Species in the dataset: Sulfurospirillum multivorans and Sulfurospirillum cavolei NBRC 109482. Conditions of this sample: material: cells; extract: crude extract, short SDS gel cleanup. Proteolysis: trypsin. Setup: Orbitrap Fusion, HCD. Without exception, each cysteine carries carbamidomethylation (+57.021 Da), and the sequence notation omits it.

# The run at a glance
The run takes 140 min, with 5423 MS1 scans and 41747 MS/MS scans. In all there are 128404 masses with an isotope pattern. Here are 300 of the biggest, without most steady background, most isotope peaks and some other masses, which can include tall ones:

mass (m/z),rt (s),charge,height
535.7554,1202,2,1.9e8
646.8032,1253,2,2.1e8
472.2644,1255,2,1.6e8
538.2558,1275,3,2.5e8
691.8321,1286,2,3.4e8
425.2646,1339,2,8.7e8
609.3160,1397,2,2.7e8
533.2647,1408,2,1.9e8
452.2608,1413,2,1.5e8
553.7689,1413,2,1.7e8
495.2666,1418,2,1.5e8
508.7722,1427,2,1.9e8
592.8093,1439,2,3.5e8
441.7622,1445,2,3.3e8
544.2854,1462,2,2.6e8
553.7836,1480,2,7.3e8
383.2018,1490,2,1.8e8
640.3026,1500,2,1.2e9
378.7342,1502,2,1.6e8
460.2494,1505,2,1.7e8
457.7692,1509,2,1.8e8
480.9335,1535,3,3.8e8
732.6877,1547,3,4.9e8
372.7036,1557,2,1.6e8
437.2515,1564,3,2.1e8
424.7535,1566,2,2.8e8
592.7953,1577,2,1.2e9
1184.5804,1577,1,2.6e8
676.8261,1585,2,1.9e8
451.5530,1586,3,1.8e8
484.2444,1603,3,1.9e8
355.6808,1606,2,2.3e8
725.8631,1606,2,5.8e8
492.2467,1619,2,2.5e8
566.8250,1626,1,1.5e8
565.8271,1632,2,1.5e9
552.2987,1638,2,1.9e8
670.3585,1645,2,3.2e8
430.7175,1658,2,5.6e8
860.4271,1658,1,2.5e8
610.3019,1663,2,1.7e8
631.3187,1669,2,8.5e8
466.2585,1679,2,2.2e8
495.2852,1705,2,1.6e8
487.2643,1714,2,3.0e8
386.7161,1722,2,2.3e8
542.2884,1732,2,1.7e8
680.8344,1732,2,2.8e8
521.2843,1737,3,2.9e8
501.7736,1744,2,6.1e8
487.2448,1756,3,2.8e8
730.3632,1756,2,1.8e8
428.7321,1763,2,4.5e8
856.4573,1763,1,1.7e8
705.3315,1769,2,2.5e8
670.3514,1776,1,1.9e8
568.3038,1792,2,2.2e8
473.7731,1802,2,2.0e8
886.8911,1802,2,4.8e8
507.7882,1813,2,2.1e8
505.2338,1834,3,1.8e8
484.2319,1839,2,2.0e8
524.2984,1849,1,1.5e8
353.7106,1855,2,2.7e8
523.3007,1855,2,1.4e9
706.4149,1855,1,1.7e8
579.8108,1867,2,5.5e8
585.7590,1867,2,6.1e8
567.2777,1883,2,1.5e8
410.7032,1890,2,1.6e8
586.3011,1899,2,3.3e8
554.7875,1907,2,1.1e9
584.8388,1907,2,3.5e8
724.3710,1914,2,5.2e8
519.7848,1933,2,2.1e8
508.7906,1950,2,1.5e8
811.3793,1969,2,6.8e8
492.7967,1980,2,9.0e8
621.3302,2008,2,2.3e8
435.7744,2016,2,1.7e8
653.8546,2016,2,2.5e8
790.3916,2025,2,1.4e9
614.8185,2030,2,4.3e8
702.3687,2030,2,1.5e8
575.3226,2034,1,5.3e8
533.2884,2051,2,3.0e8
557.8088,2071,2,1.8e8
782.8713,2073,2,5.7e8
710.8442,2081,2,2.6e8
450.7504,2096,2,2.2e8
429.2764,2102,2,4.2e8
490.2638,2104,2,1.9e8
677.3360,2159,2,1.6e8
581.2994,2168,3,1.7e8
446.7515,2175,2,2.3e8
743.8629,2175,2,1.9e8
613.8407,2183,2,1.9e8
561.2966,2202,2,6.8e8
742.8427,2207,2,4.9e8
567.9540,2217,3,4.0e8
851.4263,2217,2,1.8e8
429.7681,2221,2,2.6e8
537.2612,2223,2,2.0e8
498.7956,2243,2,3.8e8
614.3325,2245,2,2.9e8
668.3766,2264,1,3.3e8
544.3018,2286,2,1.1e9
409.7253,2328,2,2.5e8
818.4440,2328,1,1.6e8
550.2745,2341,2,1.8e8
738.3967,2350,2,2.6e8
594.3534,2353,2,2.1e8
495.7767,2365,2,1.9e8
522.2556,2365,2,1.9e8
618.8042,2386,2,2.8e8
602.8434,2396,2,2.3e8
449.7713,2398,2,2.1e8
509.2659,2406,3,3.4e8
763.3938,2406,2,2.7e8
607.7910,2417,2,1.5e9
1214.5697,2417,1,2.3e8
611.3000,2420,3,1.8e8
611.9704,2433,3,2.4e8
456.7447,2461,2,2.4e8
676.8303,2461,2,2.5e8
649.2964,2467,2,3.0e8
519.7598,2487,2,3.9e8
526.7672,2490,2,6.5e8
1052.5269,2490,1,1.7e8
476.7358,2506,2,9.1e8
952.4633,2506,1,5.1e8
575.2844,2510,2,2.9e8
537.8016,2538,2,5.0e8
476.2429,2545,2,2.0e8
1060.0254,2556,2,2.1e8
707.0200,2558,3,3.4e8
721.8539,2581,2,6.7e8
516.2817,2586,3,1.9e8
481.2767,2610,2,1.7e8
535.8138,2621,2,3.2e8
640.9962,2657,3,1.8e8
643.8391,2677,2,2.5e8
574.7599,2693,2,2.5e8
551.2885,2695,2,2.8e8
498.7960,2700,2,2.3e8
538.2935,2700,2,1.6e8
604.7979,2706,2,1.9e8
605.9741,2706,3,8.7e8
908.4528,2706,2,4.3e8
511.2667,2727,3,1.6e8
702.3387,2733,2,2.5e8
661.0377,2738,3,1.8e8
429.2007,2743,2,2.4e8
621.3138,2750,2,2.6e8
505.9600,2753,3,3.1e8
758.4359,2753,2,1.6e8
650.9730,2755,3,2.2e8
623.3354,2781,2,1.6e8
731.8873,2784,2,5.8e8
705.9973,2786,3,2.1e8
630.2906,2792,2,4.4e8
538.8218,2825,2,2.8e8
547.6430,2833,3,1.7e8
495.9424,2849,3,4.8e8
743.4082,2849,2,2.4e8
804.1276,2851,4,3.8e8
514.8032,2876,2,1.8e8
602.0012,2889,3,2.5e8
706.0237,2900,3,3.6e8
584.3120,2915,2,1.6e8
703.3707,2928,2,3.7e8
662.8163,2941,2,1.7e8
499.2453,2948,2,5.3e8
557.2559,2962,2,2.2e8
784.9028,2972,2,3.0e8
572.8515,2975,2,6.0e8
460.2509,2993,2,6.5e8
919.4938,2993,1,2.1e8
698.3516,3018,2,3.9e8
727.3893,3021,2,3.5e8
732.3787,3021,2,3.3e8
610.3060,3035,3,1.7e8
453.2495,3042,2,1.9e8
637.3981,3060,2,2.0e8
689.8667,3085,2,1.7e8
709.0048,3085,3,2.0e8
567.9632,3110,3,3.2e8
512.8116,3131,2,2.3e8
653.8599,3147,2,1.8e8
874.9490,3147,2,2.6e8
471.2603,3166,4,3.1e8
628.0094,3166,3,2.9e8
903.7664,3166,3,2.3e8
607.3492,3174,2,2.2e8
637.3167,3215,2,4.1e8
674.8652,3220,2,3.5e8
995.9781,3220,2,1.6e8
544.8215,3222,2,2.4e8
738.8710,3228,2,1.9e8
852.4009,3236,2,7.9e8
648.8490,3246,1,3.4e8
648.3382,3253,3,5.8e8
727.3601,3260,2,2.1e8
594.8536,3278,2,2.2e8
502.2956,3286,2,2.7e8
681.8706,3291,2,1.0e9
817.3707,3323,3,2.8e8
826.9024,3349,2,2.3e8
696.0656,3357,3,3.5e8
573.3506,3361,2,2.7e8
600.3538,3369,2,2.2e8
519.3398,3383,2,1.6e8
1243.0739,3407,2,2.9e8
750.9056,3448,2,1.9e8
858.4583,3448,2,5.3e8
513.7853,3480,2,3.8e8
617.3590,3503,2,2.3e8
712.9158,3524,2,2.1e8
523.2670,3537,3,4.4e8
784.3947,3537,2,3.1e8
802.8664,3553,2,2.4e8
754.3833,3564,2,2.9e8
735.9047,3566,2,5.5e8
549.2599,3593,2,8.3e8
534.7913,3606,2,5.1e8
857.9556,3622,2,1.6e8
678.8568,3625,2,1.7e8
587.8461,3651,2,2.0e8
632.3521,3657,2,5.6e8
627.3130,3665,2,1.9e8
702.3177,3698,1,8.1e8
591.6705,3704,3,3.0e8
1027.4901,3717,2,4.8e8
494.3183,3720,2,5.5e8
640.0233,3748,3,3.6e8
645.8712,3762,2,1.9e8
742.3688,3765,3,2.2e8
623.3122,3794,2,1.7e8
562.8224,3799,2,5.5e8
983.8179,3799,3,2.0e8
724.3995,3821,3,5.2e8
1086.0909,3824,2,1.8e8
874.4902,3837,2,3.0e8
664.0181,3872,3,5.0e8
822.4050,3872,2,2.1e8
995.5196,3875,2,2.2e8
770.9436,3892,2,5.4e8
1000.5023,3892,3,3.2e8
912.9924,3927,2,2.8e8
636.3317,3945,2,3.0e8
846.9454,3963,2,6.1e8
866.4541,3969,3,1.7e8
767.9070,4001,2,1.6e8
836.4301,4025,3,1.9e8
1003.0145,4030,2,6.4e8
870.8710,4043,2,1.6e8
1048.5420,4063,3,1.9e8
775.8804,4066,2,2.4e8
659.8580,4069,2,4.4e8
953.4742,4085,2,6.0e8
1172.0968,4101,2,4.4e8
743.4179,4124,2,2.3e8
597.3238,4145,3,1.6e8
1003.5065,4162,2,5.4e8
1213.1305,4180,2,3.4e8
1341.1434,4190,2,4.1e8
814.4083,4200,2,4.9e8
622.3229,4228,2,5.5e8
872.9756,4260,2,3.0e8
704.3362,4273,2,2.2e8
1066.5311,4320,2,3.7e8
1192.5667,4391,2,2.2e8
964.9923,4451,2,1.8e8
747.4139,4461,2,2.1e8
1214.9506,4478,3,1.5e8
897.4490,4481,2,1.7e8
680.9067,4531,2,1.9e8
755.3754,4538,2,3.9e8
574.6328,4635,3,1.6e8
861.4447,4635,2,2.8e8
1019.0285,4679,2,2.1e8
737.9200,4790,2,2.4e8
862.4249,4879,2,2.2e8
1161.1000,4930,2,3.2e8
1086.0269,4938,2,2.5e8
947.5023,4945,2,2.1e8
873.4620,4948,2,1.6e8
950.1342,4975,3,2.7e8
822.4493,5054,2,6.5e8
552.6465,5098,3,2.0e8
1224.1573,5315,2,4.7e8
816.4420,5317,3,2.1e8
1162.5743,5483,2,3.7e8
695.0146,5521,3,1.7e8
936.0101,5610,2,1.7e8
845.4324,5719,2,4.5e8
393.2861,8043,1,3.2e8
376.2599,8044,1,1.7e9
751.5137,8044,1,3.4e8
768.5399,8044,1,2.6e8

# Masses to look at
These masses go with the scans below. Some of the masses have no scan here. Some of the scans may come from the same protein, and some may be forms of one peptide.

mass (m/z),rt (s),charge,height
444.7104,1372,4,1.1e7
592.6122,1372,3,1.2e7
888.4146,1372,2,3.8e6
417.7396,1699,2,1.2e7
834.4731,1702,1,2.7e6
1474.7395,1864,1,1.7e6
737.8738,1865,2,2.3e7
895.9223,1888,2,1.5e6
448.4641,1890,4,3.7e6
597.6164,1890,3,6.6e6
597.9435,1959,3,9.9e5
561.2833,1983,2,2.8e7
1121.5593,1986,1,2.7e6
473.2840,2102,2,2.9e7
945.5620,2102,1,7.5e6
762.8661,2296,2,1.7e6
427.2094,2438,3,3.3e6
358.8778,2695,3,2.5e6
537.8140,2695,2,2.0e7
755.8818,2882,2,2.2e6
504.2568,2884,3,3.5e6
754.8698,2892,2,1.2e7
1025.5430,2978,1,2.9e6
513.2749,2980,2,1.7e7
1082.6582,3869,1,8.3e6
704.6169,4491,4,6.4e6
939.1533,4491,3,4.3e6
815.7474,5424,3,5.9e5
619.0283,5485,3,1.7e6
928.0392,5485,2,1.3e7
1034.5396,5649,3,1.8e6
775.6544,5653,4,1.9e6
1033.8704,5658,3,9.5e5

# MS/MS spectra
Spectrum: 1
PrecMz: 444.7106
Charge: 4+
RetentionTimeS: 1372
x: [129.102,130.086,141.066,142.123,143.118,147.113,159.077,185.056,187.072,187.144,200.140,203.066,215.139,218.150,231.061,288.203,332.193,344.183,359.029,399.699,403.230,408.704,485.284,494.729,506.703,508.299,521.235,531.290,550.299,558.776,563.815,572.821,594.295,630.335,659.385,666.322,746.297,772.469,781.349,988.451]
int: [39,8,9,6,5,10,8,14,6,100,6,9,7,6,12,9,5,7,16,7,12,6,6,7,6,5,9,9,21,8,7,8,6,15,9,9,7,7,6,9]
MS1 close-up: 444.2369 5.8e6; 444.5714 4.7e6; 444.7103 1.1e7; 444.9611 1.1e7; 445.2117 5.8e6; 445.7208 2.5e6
Candidate: TIDDGSAKGDEHFANAK (99%)
Fragment ions: y1-18 129.102; y1-17 130.086; int(SA-18) 141.066; y1 147.113; int(SA) 159.077; a2 187.144; y2-18 200.140; int(DD-28) 203.066; b2 215.139; y2 218.150; int(DD) 231.061; y3 332.193; y6^2 344.183; y7-18^2 399.699; y4 403.230; y7^2 408.704; y9^2 494.729; y15^3 521.235; y5 550.299; y10^2 558.776; y11^2 594.295; y13^2 666.322; y15^2 781.349; y9 988.451

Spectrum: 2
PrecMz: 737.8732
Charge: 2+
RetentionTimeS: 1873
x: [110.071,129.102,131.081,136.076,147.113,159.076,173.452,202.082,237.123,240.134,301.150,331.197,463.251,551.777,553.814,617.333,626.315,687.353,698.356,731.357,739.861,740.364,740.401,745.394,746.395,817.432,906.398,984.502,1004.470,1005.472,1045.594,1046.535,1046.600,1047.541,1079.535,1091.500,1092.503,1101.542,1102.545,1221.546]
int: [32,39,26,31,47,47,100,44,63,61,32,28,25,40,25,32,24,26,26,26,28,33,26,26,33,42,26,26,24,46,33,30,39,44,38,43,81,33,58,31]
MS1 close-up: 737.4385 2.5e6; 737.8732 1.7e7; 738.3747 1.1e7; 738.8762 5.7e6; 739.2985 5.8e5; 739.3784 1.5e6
Candidate: SASSVDIAGAPTSPSK (90%)
Fragment ions: y1-18 129.102; a2 131.081; y1 147.113; b2 159.076; y3 331.197; b8 731.357

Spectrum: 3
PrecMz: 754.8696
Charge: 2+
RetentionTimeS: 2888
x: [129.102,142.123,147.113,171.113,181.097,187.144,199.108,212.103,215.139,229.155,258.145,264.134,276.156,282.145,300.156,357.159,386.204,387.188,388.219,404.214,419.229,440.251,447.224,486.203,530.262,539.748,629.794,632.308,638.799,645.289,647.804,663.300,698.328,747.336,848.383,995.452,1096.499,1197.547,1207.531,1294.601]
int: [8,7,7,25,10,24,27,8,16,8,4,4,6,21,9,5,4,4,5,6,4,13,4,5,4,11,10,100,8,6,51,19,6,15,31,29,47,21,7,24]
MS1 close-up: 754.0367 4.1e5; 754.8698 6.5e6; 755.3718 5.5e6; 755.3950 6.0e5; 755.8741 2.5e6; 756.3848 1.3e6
Candidate: ITPTTFTDPMQEK (99%)
Fragment ions: y1-18 129.102; y1 147.113; int(TP-28) 171.113; int(TP-18) 181.097; a2 187.144; int(TP) 199.108; b2 215.139; y2-18 258.145; y2 276.156; int(TPT-18) 282.145; int(TPT) 300.156; int(PMQ) 357.159; y3-18 386.204; y3-17 387.188; y3 404.214; int(PTTF) 447.224; int(PMQE) 486.203; y9-18^2 539.748; y5 632.308; y11-18^2 638.799; y11^2 647.804; int(PTTFTD) 663.300; y12^2 698.328; y6 747.336; y7 848.383; y8 995.452; y9 1096.499; y10 1197.547; y11 1294.601

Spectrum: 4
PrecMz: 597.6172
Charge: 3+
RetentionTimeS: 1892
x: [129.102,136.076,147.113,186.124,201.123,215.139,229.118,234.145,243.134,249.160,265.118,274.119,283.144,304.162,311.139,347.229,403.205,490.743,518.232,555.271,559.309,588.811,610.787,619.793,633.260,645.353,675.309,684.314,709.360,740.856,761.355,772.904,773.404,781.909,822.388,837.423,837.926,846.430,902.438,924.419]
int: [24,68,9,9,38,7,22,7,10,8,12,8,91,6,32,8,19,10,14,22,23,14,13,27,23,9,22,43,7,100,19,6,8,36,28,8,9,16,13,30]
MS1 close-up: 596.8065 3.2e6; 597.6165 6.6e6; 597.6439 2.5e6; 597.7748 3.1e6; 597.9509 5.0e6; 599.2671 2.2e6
Candidate: FYLEEGKYKDDNGGR (99%)
Fragment ions: Y immonium 136.076; int(GK) 186.124; int(LE-28) 215.139; int(LE) 243.134; a2 283.144; b2 311.139; y4 403.205; y5 518.232; y10^2 555.271; y11-18^2 610.787; y11^2 619.793; y6 633.260; y12-18^2 675.309; y12^2 684.314; y13^2 740.856; y7 761.355; y14^2 822.388; y8 924.419

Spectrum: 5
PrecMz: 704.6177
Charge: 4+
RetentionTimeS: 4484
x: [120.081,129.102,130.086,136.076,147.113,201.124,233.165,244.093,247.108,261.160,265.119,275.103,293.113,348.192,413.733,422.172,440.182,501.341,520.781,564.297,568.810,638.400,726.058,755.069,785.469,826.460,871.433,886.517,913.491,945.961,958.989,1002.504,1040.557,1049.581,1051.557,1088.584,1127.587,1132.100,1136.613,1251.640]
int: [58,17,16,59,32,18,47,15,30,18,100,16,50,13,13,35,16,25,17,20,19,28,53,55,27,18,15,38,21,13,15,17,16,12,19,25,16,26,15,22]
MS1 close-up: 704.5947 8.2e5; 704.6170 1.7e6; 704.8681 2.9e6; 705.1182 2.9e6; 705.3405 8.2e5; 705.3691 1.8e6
Candidate: EYFISPGFRPSLAVDSYTFHGALIK (99%)
Fragment ions: F immonium 120.081; y1-18 129.102; y1-17 130.086; Y immonium 136.076; y1 147.113; int(IS) 201.124; int(FI-28) 233.165; int(FI) 261.160; a2 265.119; b2-18 275.103; b2 293.113; int(FIS) 348.192; b3-18 422.172; b3 440.182; y5 501.341; y10^2 568.810; y6 638.400; y20^3 726.058; y21^3 755.069; y7 785.469; y8 886.517; y9 1049.581; y20^2 1088.584; y21^2 1132.100; y10 1136.613; y11 1251.640

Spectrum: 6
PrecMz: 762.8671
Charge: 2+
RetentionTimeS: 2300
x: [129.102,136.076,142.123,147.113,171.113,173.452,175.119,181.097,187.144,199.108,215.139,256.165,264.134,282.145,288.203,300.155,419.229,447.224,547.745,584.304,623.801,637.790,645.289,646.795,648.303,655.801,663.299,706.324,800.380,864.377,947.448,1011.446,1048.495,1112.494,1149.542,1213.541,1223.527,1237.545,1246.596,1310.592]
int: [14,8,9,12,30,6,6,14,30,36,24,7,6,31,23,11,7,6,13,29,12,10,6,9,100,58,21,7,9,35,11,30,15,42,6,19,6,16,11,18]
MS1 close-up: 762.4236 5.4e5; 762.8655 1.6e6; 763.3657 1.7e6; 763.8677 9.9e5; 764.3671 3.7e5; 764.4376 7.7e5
Compared with scan 3, this peptide measures about 16.00 Da heavier. Shared peaks include scan 3's b2 and y1. Moved by the same mass: scan 3's y5 to 648.303, y7 to 864.377, y8 to 1011.446, y9 to 1112.494, y10 to 1213.541.
Candidate: ITPTTFTDPM[Oxidation]QEK (99%)
Fragment ions: y1-18 129.102; y1 147.113; int(TP-28) 171.113; int(TP-18) 181.097; a2 187.144; int(TP) 199.108; b2 215.139; int(TPT-18) 282.145; int(TPT) 300.155; int(PTTF) 447.224; y9-18^2 547.745; y5-64 584.304; y11-64^2 623.801; y11-18^2 646.795; y5 648.303; y11^2 655.801; int(PTTFTD) 663.299; y12^2 706.324; y7-64 800.380; y7 864.377; y8-64 947.448; y8 1011.446; y9-64 1048.495; y9 1112.494; y10-64 1149.542; y10 1213.541; y11-64 1246.596; y11 1310.592

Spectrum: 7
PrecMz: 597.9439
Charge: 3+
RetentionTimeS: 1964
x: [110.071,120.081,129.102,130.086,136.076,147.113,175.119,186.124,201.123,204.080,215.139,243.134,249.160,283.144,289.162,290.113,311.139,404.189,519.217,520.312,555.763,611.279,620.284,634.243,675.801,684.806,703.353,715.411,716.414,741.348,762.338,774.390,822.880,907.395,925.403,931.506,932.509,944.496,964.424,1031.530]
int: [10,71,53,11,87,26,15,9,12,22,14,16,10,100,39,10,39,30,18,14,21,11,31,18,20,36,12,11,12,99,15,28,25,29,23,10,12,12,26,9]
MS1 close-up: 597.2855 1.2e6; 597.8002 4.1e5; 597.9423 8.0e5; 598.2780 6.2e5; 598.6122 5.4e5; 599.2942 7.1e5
Against scan 4, the neutral mass is about 0.98 Da heavier. Shared peaks include that scan's b2. Shifted by that mass: scan 4's y4 to 404.189, y5 to 519.217, y6 to 634.243, y7 to 762.338, y8 to 925.403.
Candidate: FYLEEGKYKDDN[Deamidated]GGR (99%)
Fragment ions: F immonium 120.081; Y immonium 136.076; y1 175.119; int(GK) 186.124; int(LE-28) 215.139; int(LE) 243.134; a2 283.144; y3 289.162; b2 311.139; y4 404.189; y5 519.217; y10^2 555.763; y11-18^2 611.279; y11^2 620.284; y6 634.243; y12-18^2 675.801; y12^2 684.806; y13^2 741.348; y7 762.338; y14^2 822.880; y8-18 907.395; y8 925.403

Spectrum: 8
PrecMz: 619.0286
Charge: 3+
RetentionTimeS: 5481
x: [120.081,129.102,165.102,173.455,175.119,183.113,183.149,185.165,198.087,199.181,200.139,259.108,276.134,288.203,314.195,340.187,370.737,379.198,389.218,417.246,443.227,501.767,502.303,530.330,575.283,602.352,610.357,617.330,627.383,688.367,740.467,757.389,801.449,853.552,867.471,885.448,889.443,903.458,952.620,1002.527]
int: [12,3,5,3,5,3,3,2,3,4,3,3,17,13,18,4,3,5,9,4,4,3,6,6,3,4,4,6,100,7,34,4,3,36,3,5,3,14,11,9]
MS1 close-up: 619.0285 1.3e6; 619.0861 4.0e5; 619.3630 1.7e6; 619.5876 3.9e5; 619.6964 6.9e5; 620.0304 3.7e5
Candidate: FQLIDASQVLLPLEIR (99%)
Fragment ions: F immonium 120.081; y1 175.119; b2-17 259.108; b2 276.134; y2 288.203; y5^2 314.195; int(PLE) 340.187; y6^2 370.737; b3 389.218; y3 417.246; b4 502.303; y4 530.330; y5-17 610.357; b5 617.330; y5 627.383; b6 688.367; y6 740.467; b7-18 757.389; y7 853.552; b8-18 885.448; b8 903.458; y8 952.620; b9 1002.527

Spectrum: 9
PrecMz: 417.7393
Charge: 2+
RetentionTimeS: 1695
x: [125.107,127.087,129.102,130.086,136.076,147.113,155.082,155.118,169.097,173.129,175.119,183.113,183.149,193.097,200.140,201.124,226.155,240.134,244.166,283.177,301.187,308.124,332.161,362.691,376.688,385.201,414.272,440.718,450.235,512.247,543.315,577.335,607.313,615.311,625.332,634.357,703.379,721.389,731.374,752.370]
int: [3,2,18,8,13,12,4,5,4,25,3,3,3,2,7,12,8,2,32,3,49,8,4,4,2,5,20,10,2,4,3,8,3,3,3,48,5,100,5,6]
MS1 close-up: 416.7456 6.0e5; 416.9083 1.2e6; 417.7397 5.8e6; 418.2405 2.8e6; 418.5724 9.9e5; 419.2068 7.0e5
Candidate: LSGYLGPK (99%)
Fragment ions: int(GP-28) 127.087; y1-18 129.102; y1-17 130.086; Y immonium 136.076; y1 147.113; int(GP) 155.082; a2 173.129; b2-18 183.113; b2 201.124; y2-18 226.155; b3-18 240.134; y2 244.166; y3-18 283.177; y3 301.187; int(SGY) 308.124; y4 414.272; y5 577.335; y6 634.357; y7-18 703.379; y7 721.389

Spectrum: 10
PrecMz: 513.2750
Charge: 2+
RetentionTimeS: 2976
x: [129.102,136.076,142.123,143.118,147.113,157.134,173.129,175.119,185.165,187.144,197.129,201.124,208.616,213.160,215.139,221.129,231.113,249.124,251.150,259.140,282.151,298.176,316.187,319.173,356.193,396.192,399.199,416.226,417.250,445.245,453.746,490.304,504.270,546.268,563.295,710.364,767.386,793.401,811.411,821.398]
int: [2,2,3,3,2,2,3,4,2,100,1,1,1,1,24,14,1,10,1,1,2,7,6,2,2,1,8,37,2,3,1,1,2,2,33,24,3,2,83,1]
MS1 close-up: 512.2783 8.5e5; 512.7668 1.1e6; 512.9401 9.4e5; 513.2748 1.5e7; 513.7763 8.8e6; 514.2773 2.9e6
Candidate: TITFFPSGR (99%)
Fragment ions: y1 175.119; a2 187.144; b2-18 197.129; y4^2 208.616; b2 215.139; int(TF-28) 221.129; int(TF-18) 231.113; int(TF) 249.124; y5^2 282.151; b3-18 298.176; b3 316.187; y3 319.173; int(TFF) 396.192; y4-17 399.199; y4 416.226; b4-18 445.245; y8-18^2 453.746; precursor-18^2 504.270; y5-17 546.268; y5 563.295; y6 710.364; y7-18 793.401; y7 811.411

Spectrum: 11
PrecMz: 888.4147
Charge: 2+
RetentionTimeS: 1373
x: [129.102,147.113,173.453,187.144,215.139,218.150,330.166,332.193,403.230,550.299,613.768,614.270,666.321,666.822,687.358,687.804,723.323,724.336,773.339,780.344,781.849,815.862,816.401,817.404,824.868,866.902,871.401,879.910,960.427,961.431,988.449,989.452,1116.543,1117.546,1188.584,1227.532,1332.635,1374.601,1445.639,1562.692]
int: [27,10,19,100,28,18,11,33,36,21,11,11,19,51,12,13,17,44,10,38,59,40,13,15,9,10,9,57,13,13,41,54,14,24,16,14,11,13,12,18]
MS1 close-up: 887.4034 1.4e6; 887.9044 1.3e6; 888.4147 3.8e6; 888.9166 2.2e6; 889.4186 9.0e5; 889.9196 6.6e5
The same neutral mass as scan 1, at another charge and at about the same time. The peaks in common include that scan's b2, y1, y2, y3, y4, y5, y9 and y13^2.
Candidate: TIDDGSAKGDEHFANAK (99%)
Fragment ions: y1-18 129.102; y1 147.113; a2 187.144; b2 215.139; y2 218.150; b3 330.166; y3 332.193; y4 403.230; y5 550.299; b12^2 613.768; b12^2 isotope 614.270; y13^2 666.321; y6 687.358; y7 816.401; b10 960.427; b10 isotope 961.431; y9 988.449; y10 1116.543

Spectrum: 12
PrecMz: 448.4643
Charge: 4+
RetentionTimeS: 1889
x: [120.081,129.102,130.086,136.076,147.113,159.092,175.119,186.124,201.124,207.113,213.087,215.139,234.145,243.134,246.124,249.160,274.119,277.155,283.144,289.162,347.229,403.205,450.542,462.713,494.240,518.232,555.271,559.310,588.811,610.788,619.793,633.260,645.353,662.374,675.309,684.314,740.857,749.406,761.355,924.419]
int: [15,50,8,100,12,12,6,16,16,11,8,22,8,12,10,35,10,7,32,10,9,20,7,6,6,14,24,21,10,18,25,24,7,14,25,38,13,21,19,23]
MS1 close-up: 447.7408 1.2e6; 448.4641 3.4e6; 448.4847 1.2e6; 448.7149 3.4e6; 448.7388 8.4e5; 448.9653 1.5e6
Same neutral mass as scan 4, at another charge and at about the same time. Shared peaks include scan 4's y5, y6, y7, y8, y10^2, y11^2, y12^2 and y13^2.
Candidate: FYLEEGKYKDDNGGR (99%)
Fragment ions: F immonium 120.081; Y immonium 136.076; y1 175.119; int(GK) 186.124; int(LE-28) 215.139; int(LE) 243.134; int(YL-28) 249.160; int(YL) 277.155; a2 283.144; y3 289.162; y4 403.205; y8^2 462.713; y13^3 494.240; y5 518.232; y10^2 555.271; y11-18^2 610.788; y11^2 619.793; y6 633.260; y12-18^2 675.309; y12^2 684.314; y13^2 740.857; y7 761.355; y8 924.419

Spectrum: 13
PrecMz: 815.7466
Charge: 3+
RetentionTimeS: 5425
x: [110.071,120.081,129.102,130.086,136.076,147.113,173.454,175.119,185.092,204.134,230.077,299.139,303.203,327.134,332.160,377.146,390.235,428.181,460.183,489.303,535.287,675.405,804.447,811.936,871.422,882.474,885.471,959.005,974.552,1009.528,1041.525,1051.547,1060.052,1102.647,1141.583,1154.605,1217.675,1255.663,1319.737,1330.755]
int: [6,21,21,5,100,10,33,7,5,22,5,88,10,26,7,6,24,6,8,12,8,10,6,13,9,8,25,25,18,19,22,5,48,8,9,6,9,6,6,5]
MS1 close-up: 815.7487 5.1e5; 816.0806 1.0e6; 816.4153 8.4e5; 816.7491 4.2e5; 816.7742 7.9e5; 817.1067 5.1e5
Candidate: YYTTFFYELDKGLESVVSVGK (99%)
Fragment ions: F immonium 120.081; y1-18 129.102; y1-17 130.086; Y immonium 136.076; y1 147.113; y2 204.134; a2 299.139; y3 303.203; b2 327.134; y4 390.235; b3 428.181; y5 489.303; y7 675.405; y8 804.447; y15^2 811.936; y16^2 885.471; y17^2 959.005; y10 974.552; y18^2 1009.528; y19-17^2 1051.547; y19^2 1060.052; y11 1102.647; y20^2 1141.583; y12 1217.675; y13 1330.755

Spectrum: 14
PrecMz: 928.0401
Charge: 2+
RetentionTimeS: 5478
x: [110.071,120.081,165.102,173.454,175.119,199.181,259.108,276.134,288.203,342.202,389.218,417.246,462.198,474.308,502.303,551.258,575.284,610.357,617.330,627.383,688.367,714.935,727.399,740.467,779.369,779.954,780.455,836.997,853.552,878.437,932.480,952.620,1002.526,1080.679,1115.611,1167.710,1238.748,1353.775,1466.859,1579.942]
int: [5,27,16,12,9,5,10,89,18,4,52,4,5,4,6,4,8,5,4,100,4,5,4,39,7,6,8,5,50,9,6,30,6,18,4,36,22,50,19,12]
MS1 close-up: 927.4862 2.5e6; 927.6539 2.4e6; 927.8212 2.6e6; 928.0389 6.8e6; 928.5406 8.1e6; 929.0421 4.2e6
Same neutral mass as scan 8, in a different charge state and at about the same time. Recurring here: scan 8's b9, y1, y2, y3, y5, y6, y7 and y8.
Candidate: FQLIDASQVLLPLEIR (99%)
Fragment ions: F immonium 120.081; y1 175.119; b2-17 259.108; b2 276.134; y2 288.203; int(LID) 342.202; b3 389.218; y3 417.246; a4 474.308; b4 502.303; y5-17 610.357; b5 617.330; y5 627.383; b6 688.367; y6 740.467; y7 853.552; y8 952.620; b9 1002.526; y9 1080.679; b10 1115.611; y10 1167.710; y11 1238.748; y12 1353.775; y13 1466.859; y14 1579.942

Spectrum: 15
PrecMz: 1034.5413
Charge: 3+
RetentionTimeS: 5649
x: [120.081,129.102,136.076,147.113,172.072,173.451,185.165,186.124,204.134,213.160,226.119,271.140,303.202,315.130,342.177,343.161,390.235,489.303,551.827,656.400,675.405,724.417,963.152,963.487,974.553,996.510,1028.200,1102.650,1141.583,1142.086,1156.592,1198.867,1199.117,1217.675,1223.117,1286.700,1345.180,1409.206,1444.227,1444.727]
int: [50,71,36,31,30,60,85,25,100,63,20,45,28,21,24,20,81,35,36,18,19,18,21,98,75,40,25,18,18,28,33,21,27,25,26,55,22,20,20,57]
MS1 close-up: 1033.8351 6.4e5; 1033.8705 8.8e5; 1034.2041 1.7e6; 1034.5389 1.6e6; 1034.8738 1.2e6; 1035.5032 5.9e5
Candidate: IVAGADKYYTTFFYELDKGLESVVSVGK via the M+2 peak (90%)
Fragment ions: F immonium 120.081; y1-18 129.102; Y immonium 136.076; y1 147.113; a2 185.165; y2-18 186.124; y2 204.134; b2 213.160; y3 303.202; int(AGAD) 315.130; y4 390.235; y5 489.303; y11^2 551.827; y7 675.405; y26^3 963.152; b9-18 963.487; y10 974.553; precursor-17^3 1028.200; y11 1102.650; y20^2 1141.583; y20^2 isotope 1142.086; y12 1217.675; y21^2 1223.117; y26^2 1444.227; y26^2 isotope 1444.727

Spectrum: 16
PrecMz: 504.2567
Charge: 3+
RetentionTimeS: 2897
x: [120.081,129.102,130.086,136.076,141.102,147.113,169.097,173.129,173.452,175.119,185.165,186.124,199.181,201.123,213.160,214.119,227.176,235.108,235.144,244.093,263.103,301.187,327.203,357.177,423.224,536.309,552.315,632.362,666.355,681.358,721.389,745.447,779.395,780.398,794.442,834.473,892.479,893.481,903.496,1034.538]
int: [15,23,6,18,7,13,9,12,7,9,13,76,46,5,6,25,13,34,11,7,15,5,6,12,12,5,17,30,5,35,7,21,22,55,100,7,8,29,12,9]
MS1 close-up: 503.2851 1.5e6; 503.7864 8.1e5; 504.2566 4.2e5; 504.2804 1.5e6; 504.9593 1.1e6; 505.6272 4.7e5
Compared with scan 9, this peptide measures about 676.28 Da heavier. The peaks in common include that scan's y1, y3 and y7.
Candidate: GNDDFKLSGYLGPK (90%)
Fragment ions: F immonium 120.081; y1-18 129.102; y1-17 130.086; Y immonium 136.076; y1 147.113; y3 301.187; y7 721.389; y8 834.473
Likely interfering peptide: ILNEIFEK, 2+, precursor 503.28. Ions: b2 227.176; y3 423.224; y4 536.309; y6 779.395; y7 892.479

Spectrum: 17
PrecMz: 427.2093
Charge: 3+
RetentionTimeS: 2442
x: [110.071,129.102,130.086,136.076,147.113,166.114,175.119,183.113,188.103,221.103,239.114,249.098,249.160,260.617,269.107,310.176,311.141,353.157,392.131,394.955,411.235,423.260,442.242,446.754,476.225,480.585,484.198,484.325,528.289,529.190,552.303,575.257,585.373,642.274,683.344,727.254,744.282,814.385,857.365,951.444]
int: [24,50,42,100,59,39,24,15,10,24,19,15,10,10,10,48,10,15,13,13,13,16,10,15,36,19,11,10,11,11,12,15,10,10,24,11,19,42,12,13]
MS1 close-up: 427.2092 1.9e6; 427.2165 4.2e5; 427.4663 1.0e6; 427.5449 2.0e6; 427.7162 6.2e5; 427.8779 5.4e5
Candidate: LNTHMMELYK (99%)
Fragment ions: H immonium 110.071; y1-18 129.102; y1-17 130.086; Y immonium 136.076; y1 147.113; int(TH-18) 221.103; int(TH) 239.114; int(HM) 269.107; y2 310.176; int(NTH) 353.157; int(MME) 392.131; y3 423.260; y7^2 476.225; int(NTHM) 484.198; int(HMME) 529.190; y4 552.303; y9-17^2 575.257; y5 683.344; y6 814.385; b7 857.365; y7 951.444

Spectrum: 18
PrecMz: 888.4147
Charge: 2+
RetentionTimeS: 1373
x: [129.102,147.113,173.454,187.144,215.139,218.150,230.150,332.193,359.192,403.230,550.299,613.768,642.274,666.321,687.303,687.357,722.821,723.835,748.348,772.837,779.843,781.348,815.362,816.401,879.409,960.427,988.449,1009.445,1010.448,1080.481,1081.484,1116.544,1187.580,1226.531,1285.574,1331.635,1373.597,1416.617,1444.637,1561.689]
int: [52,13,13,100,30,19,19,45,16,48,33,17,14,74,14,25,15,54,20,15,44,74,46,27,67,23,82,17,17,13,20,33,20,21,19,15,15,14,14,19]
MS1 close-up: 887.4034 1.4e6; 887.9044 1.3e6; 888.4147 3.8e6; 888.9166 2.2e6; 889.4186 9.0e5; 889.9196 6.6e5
The same precursor as scan 11 and at about the same time. The peaks in common include scan 11's y3, y4, y5, y6, y7, y9, y10 and y13^2.
Candidate: TIDDGSAKGDEHFANAK (99%)
Fragment ions: y1-18 129.102; y1 147.113; a2 187.144; b2 215.139; y2 218.150; y3 332.193; y4 403.230; y5 550.299; b12^2 613.768; b7-18 642.274; y13^2 666.321; b13^2 687.303; y6 687.357; b14^2 722.821; y14^2 723.835; y15-17^2 772.837; b15^2 779.843; y15^2 781.348; b16^2 815.362; y7 816.401; precursor-18^2 879.409; b10 960.427; y9 988.449; y10 1116.544; y11 1187.580; b12 1226.531; y13 1331.635; b13 1373.597; b14 1444.637; y15 1561.689

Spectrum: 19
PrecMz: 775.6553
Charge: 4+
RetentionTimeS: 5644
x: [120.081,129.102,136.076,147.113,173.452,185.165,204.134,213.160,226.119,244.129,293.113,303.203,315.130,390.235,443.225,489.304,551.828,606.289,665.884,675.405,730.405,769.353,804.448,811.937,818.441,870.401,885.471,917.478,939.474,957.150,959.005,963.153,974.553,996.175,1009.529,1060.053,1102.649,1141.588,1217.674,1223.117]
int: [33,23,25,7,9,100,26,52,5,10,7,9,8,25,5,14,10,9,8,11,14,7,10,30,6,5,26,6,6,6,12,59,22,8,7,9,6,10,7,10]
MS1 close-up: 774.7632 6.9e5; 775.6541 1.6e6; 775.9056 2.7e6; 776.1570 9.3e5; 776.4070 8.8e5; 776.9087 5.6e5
Relative to scan 13, this peptide measures about 654.37 Da heavier. Shared peaks include scan 13's y11, y12, y15^2, y16^2, y17^2, y18^2, y19^2 and y20^2.
Candidate: IVAGADKYYTTFFYELDKGLESVVSVGK (99%)
Fragment ions: F immonium 120.081; y1-18 129.102; Y immonium 136.076; y1 147.113; a2 185.165; y2 204.134; b2 213.160; int(DK) 244.129; int(YE) 293.113; y3 303.203; int(AGAD) 315.130; y4 390.235; y5 489.304; y11^2 551.828; y13^2 665.884; y7 675.405; y14^2 730.405; y8 804.448; y15^2 811.937; b8 818.441; y16^2 885.471; y25^3 939.474; y17^2 959.005; y26^3 963.153; y10 974.553; y27^3 996.175; y18^2 1009.529; y19^2 1060.053; y11 1102.649; y20^2 1141.588; y12 1217.674; y21^2 1223.117

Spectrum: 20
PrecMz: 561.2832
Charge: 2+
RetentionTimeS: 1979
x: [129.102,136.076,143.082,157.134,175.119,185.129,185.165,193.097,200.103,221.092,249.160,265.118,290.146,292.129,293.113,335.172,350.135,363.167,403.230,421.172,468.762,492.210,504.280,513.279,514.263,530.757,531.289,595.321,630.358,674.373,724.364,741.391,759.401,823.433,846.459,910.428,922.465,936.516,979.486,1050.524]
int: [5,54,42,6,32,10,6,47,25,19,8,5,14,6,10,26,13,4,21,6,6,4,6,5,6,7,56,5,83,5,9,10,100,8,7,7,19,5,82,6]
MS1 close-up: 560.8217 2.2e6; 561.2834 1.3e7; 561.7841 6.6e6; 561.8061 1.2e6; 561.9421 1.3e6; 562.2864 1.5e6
Candidate: AAGYEVQIDR (99%)
Fragment ions: Y immonium 136.076; b2 143.082; y1 175.119; int(GY-28) 193.097; b3 200.103; int(GY) 221.092; int(YE-28) 265.118; y2 290.146; int(AGY) 292.129; int(YE) 293.113; a4 335.172; int(GYE) 350.135; b4 363.167; y3 403.230; int(AGYE) 421.172; b5 492.210; y4-18 513.279; y4-17 514.263; y4 531.289; y5 630.358; y6-18 741.391; y6 759.401; y7 922.465; y8 979.486; y9 1050.524

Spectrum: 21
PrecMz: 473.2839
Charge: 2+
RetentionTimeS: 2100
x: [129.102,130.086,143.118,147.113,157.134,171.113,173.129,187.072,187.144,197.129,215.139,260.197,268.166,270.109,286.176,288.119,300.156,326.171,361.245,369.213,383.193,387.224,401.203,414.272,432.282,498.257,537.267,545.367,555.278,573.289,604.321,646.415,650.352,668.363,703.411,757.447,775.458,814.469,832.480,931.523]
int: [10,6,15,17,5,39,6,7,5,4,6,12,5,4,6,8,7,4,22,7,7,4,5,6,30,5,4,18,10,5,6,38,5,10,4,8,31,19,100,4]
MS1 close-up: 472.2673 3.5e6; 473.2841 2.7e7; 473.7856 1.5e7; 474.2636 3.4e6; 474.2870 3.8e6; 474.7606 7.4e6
Candidate: LGETIATIK (99%)
Fragment ions: y1-18 129.102; y1-17 130.086; a2 143.118; y1 147.113; b2 171.113; int(GE) 187.072; int(TI-28) 187.144; int(TI-18) 197.129; int(TI) 215.139; y2 260.197; int(TIA-18) 268.166; int(GET-18) 270.109; int(TIA) 286.176; int(GET) 288.119; b3 300.156; y3 361.245; b4-18 383.193; int(TIAT) 387.224; b4 401.203; y4-18 414.272; y4 432.282; y5 545.367; y6 646.415; b7-18 668.363; y7-18 757.447; y7 775.458; y8-18 814.469; y8 832.480

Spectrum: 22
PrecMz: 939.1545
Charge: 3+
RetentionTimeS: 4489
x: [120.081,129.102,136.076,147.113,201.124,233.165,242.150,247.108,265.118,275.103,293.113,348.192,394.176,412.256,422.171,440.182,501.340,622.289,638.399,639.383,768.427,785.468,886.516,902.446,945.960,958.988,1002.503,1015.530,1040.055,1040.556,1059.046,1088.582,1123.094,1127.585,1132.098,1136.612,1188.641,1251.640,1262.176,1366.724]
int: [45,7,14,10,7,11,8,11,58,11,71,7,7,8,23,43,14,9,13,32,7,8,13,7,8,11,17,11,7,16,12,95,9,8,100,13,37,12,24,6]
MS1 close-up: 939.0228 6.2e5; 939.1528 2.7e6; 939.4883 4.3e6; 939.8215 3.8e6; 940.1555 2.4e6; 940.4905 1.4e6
The same neutral mass as scan 5, at another charge and at about the same time. The peaks in common include that scan's y5, y6, y7, y8, y10, y11, y20^2 and y21^2.
Candidate: EYFISPGFRPSLAVDSYTFHGALIK (99%)
Fragment ions: F immonium 120.081; y1-18 129.102; Y immonium 136.076; y1 147.113; int(IS) 201.124; a2 265.118; b2-18 275.103; b2 293.113; int(FIS) 348.192; b3-18 422.171; b3 440.182; y5 501.340; b5-18 622.289; y6 638.399; y7 785.468; y8 886.516; y19^2 1040.055; y19^2 isotope 1040.556; y20^2 1088.582; y21-18^2 1123.094; y21^2 1132.098; y10 1136.612; y22^2 1188.641; y11 1251.640; y23^2 1262.176
Likely interfering peptide: AGIVAVEDALGIEPPLNAK, 2+, precursor 939.02. Ions: b3 242.150; b5 412.256; y6 639.383; y7 768.427; y13 1366.724

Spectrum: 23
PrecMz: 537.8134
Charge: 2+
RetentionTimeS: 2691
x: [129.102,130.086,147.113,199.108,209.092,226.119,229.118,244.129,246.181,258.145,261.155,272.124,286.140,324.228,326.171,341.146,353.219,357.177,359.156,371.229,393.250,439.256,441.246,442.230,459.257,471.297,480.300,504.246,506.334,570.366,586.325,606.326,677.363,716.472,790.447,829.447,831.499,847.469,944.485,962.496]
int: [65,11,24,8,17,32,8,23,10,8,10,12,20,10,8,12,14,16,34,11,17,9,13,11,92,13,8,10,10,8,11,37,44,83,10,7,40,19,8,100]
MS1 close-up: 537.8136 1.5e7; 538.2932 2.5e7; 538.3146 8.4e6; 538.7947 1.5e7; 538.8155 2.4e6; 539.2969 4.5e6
Candidate: DKDPLLFVK (99%)
Fragment ions: y1-18 129.102; y1-17 130.086; y1 147.113; b2-18 226.119; b2 244.129; y2 246.181; int(PLL) 324.228; int(DPL) 326.171; b3-18 341.146; b3 359.156; y3 393.250; int(DPLL) 439.256; y8-18^2 471.297; y8^2 480.300; y4 506.334; int(PLLFV) 570.366; y6 716.472; b7 829.447; y7 831.499

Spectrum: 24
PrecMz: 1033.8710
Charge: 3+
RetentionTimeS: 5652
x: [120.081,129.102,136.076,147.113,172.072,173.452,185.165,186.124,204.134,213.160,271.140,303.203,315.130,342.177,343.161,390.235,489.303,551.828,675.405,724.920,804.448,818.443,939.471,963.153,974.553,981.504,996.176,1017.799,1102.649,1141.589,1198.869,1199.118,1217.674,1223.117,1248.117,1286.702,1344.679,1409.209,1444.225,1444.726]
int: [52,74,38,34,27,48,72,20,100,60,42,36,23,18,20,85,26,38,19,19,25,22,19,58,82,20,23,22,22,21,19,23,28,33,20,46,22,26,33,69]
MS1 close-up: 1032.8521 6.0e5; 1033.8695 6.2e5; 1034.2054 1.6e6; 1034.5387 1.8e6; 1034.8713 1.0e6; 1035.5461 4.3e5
The same neutral mass as scan 19, at another charge and at about the same time. Recurring here: that scan's y11, y11^2, y12, y20^2, y21^2, y25^3, y26^3 and y27^3.
Candidate: IVAGADKYYTTFFYELDKGLESVVSVGK (99%)
Fragment ions: F immonium 120.081; y1-18 129.102; Y immonium 136.076; y1 147.113; a2 185.165; y2-18 186.124; y2 204.134; b2 213.160; y3 303.203; int(AGAD) 315.130; y4 390.235; y5 489.303; y11^2 551.828; y7 675.405; y8 804.448; b8 818.443; y25^3 939.471; y26^3 963.153; y10 974.553; b9 981.504; y27^3 996.176; y11 1102.649; y20^2 1141.589; y12 1217.674; y21^2 1223.117; b22-17^2 1248.117; y23^2 1344.679; y26^2 1444.225; y26^2 isotope 1444.726

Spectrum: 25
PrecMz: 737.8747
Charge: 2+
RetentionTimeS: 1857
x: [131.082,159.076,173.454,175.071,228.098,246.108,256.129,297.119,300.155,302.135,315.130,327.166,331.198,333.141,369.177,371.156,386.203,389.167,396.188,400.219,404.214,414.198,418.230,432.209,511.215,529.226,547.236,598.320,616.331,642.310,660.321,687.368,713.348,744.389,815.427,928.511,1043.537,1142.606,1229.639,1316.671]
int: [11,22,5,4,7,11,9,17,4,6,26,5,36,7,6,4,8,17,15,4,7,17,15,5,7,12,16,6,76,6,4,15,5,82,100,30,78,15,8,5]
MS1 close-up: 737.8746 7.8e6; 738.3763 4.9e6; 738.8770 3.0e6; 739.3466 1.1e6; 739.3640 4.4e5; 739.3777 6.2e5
Candidate: SASSVDIAGAPTSPSK (99%)
Fragment ions: a2 131.082; b2 159.076; int(SS) 175.071; b3-18 228.098; b3 246.108; int(DIA) 300.155; int(SVD) 302.135; b4-18 315.130; int(GAPT) 327.166; y3 331.198; b4 333.141; int(SSVD) 389.167; y4-18 400.219; a5 404.214; b5-18 414.198; y4 418.230; b5 432.209; b6-18 529.226; b6 547.236; y6-18 598.320; y6 616.331; b7-18 642.310; b7 660.321; y7 687.368; b8-18 713.348; y8 744.389; y9 815.427; y10 928.511; y11 1043.537; y12 1142.606; y13 1229.639; y14 1316.671

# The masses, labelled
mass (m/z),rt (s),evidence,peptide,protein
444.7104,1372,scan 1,TIDDGSAKGDEHFANAK,yidC
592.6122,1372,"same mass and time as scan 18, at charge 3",TIDDGSAKGDEHFANAK,yidC
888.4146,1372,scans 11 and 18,TIDDGSAKGDEHFANAK,yidC
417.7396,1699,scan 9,LSGYLGPK,yidC
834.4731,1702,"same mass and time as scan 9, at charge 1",LSGYLGPK,yidC
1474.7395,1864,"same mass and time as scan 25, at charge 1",SASSVDIAGAPTSPSK,yidC
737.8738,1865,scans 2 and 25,SASSVDIAGAPTSPSK,yidC
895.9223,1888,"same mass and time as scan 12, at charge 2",FYLEEGKYKDDNGGR,yidC
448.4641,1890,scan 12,FYLEEGKYKDDNGGR,yidC
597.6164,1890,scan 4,FYLEEGKYKDDNGGR,yidC
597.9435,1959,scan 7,FYLEEGKYKDDN[Deamidated]GGR,yidC
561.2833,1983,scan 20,AAGYEVQIDR,yidC
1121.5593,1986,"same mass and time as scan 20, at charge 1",AAGYEVQIDR,yidC
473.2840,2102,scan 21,LGETIATIK,yidC
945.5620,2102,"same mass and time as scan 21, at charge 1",LGETIATIK,yidC
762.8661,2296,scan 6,ITPTTFTDPM[Oxidation]QEK,yidC
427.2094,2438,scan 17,LNTHMMELYK,yidC
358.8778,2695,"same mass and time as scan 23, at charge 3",DKDPLLFVK,yidC
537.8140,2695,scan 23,DKDPLLFVK,yidC
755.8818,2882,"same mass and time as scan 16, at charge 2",GNDDFKLSGYLGPK,yidC
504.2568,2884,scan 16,GNDDFKLSGYLGPK,yidC
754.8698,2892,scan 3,ITPTTFTDPMQEK,yidC
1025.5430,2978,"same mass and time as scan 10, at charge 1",TITFFPSGR,yidC
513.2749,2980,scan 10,TITFFPSGR,yidC
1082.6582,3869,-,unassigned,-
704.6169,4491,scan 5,EYFISPGFRPSLAVDSYTFHGALIK,yidC
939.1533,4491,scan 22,EYFISPGFRPSLAVDSYTFHGALIK,yidC
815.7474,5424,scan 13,YYTTFFYELDKGLESVVSVGK,yidC
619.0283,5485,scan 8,FQLIDASQVLLPLEIR,yidC
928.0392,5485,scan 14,FQLIDASQVLLPLEIR,yidC
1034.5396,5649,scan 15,IVAGADKYYTTFFYELDKGLESVVSVGK via the M+2 peak,yidC
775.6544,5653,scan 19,IVAGADKYYTTFFYELDKGLESVVSVGK,yidC
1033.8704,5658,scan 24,IVAGADKYYTTFFYELDKGLESVVSVGK,yidC

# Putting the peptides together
- Scans 1, 2, 3, 4, 5, 6, 7, 8, 9, 10, 11, 12, 13, 14, 15, 16, 17, 18, 19, 20, 21, 22, 23, 24 and 25: 15 peptides of Membrane protein insertase YidC (yidC, A0AA86AM83). These scans cover residues 59-93, 100-130, 175-183, 195-219, 227-294, 386-395 and 463-475 of its 528 residues.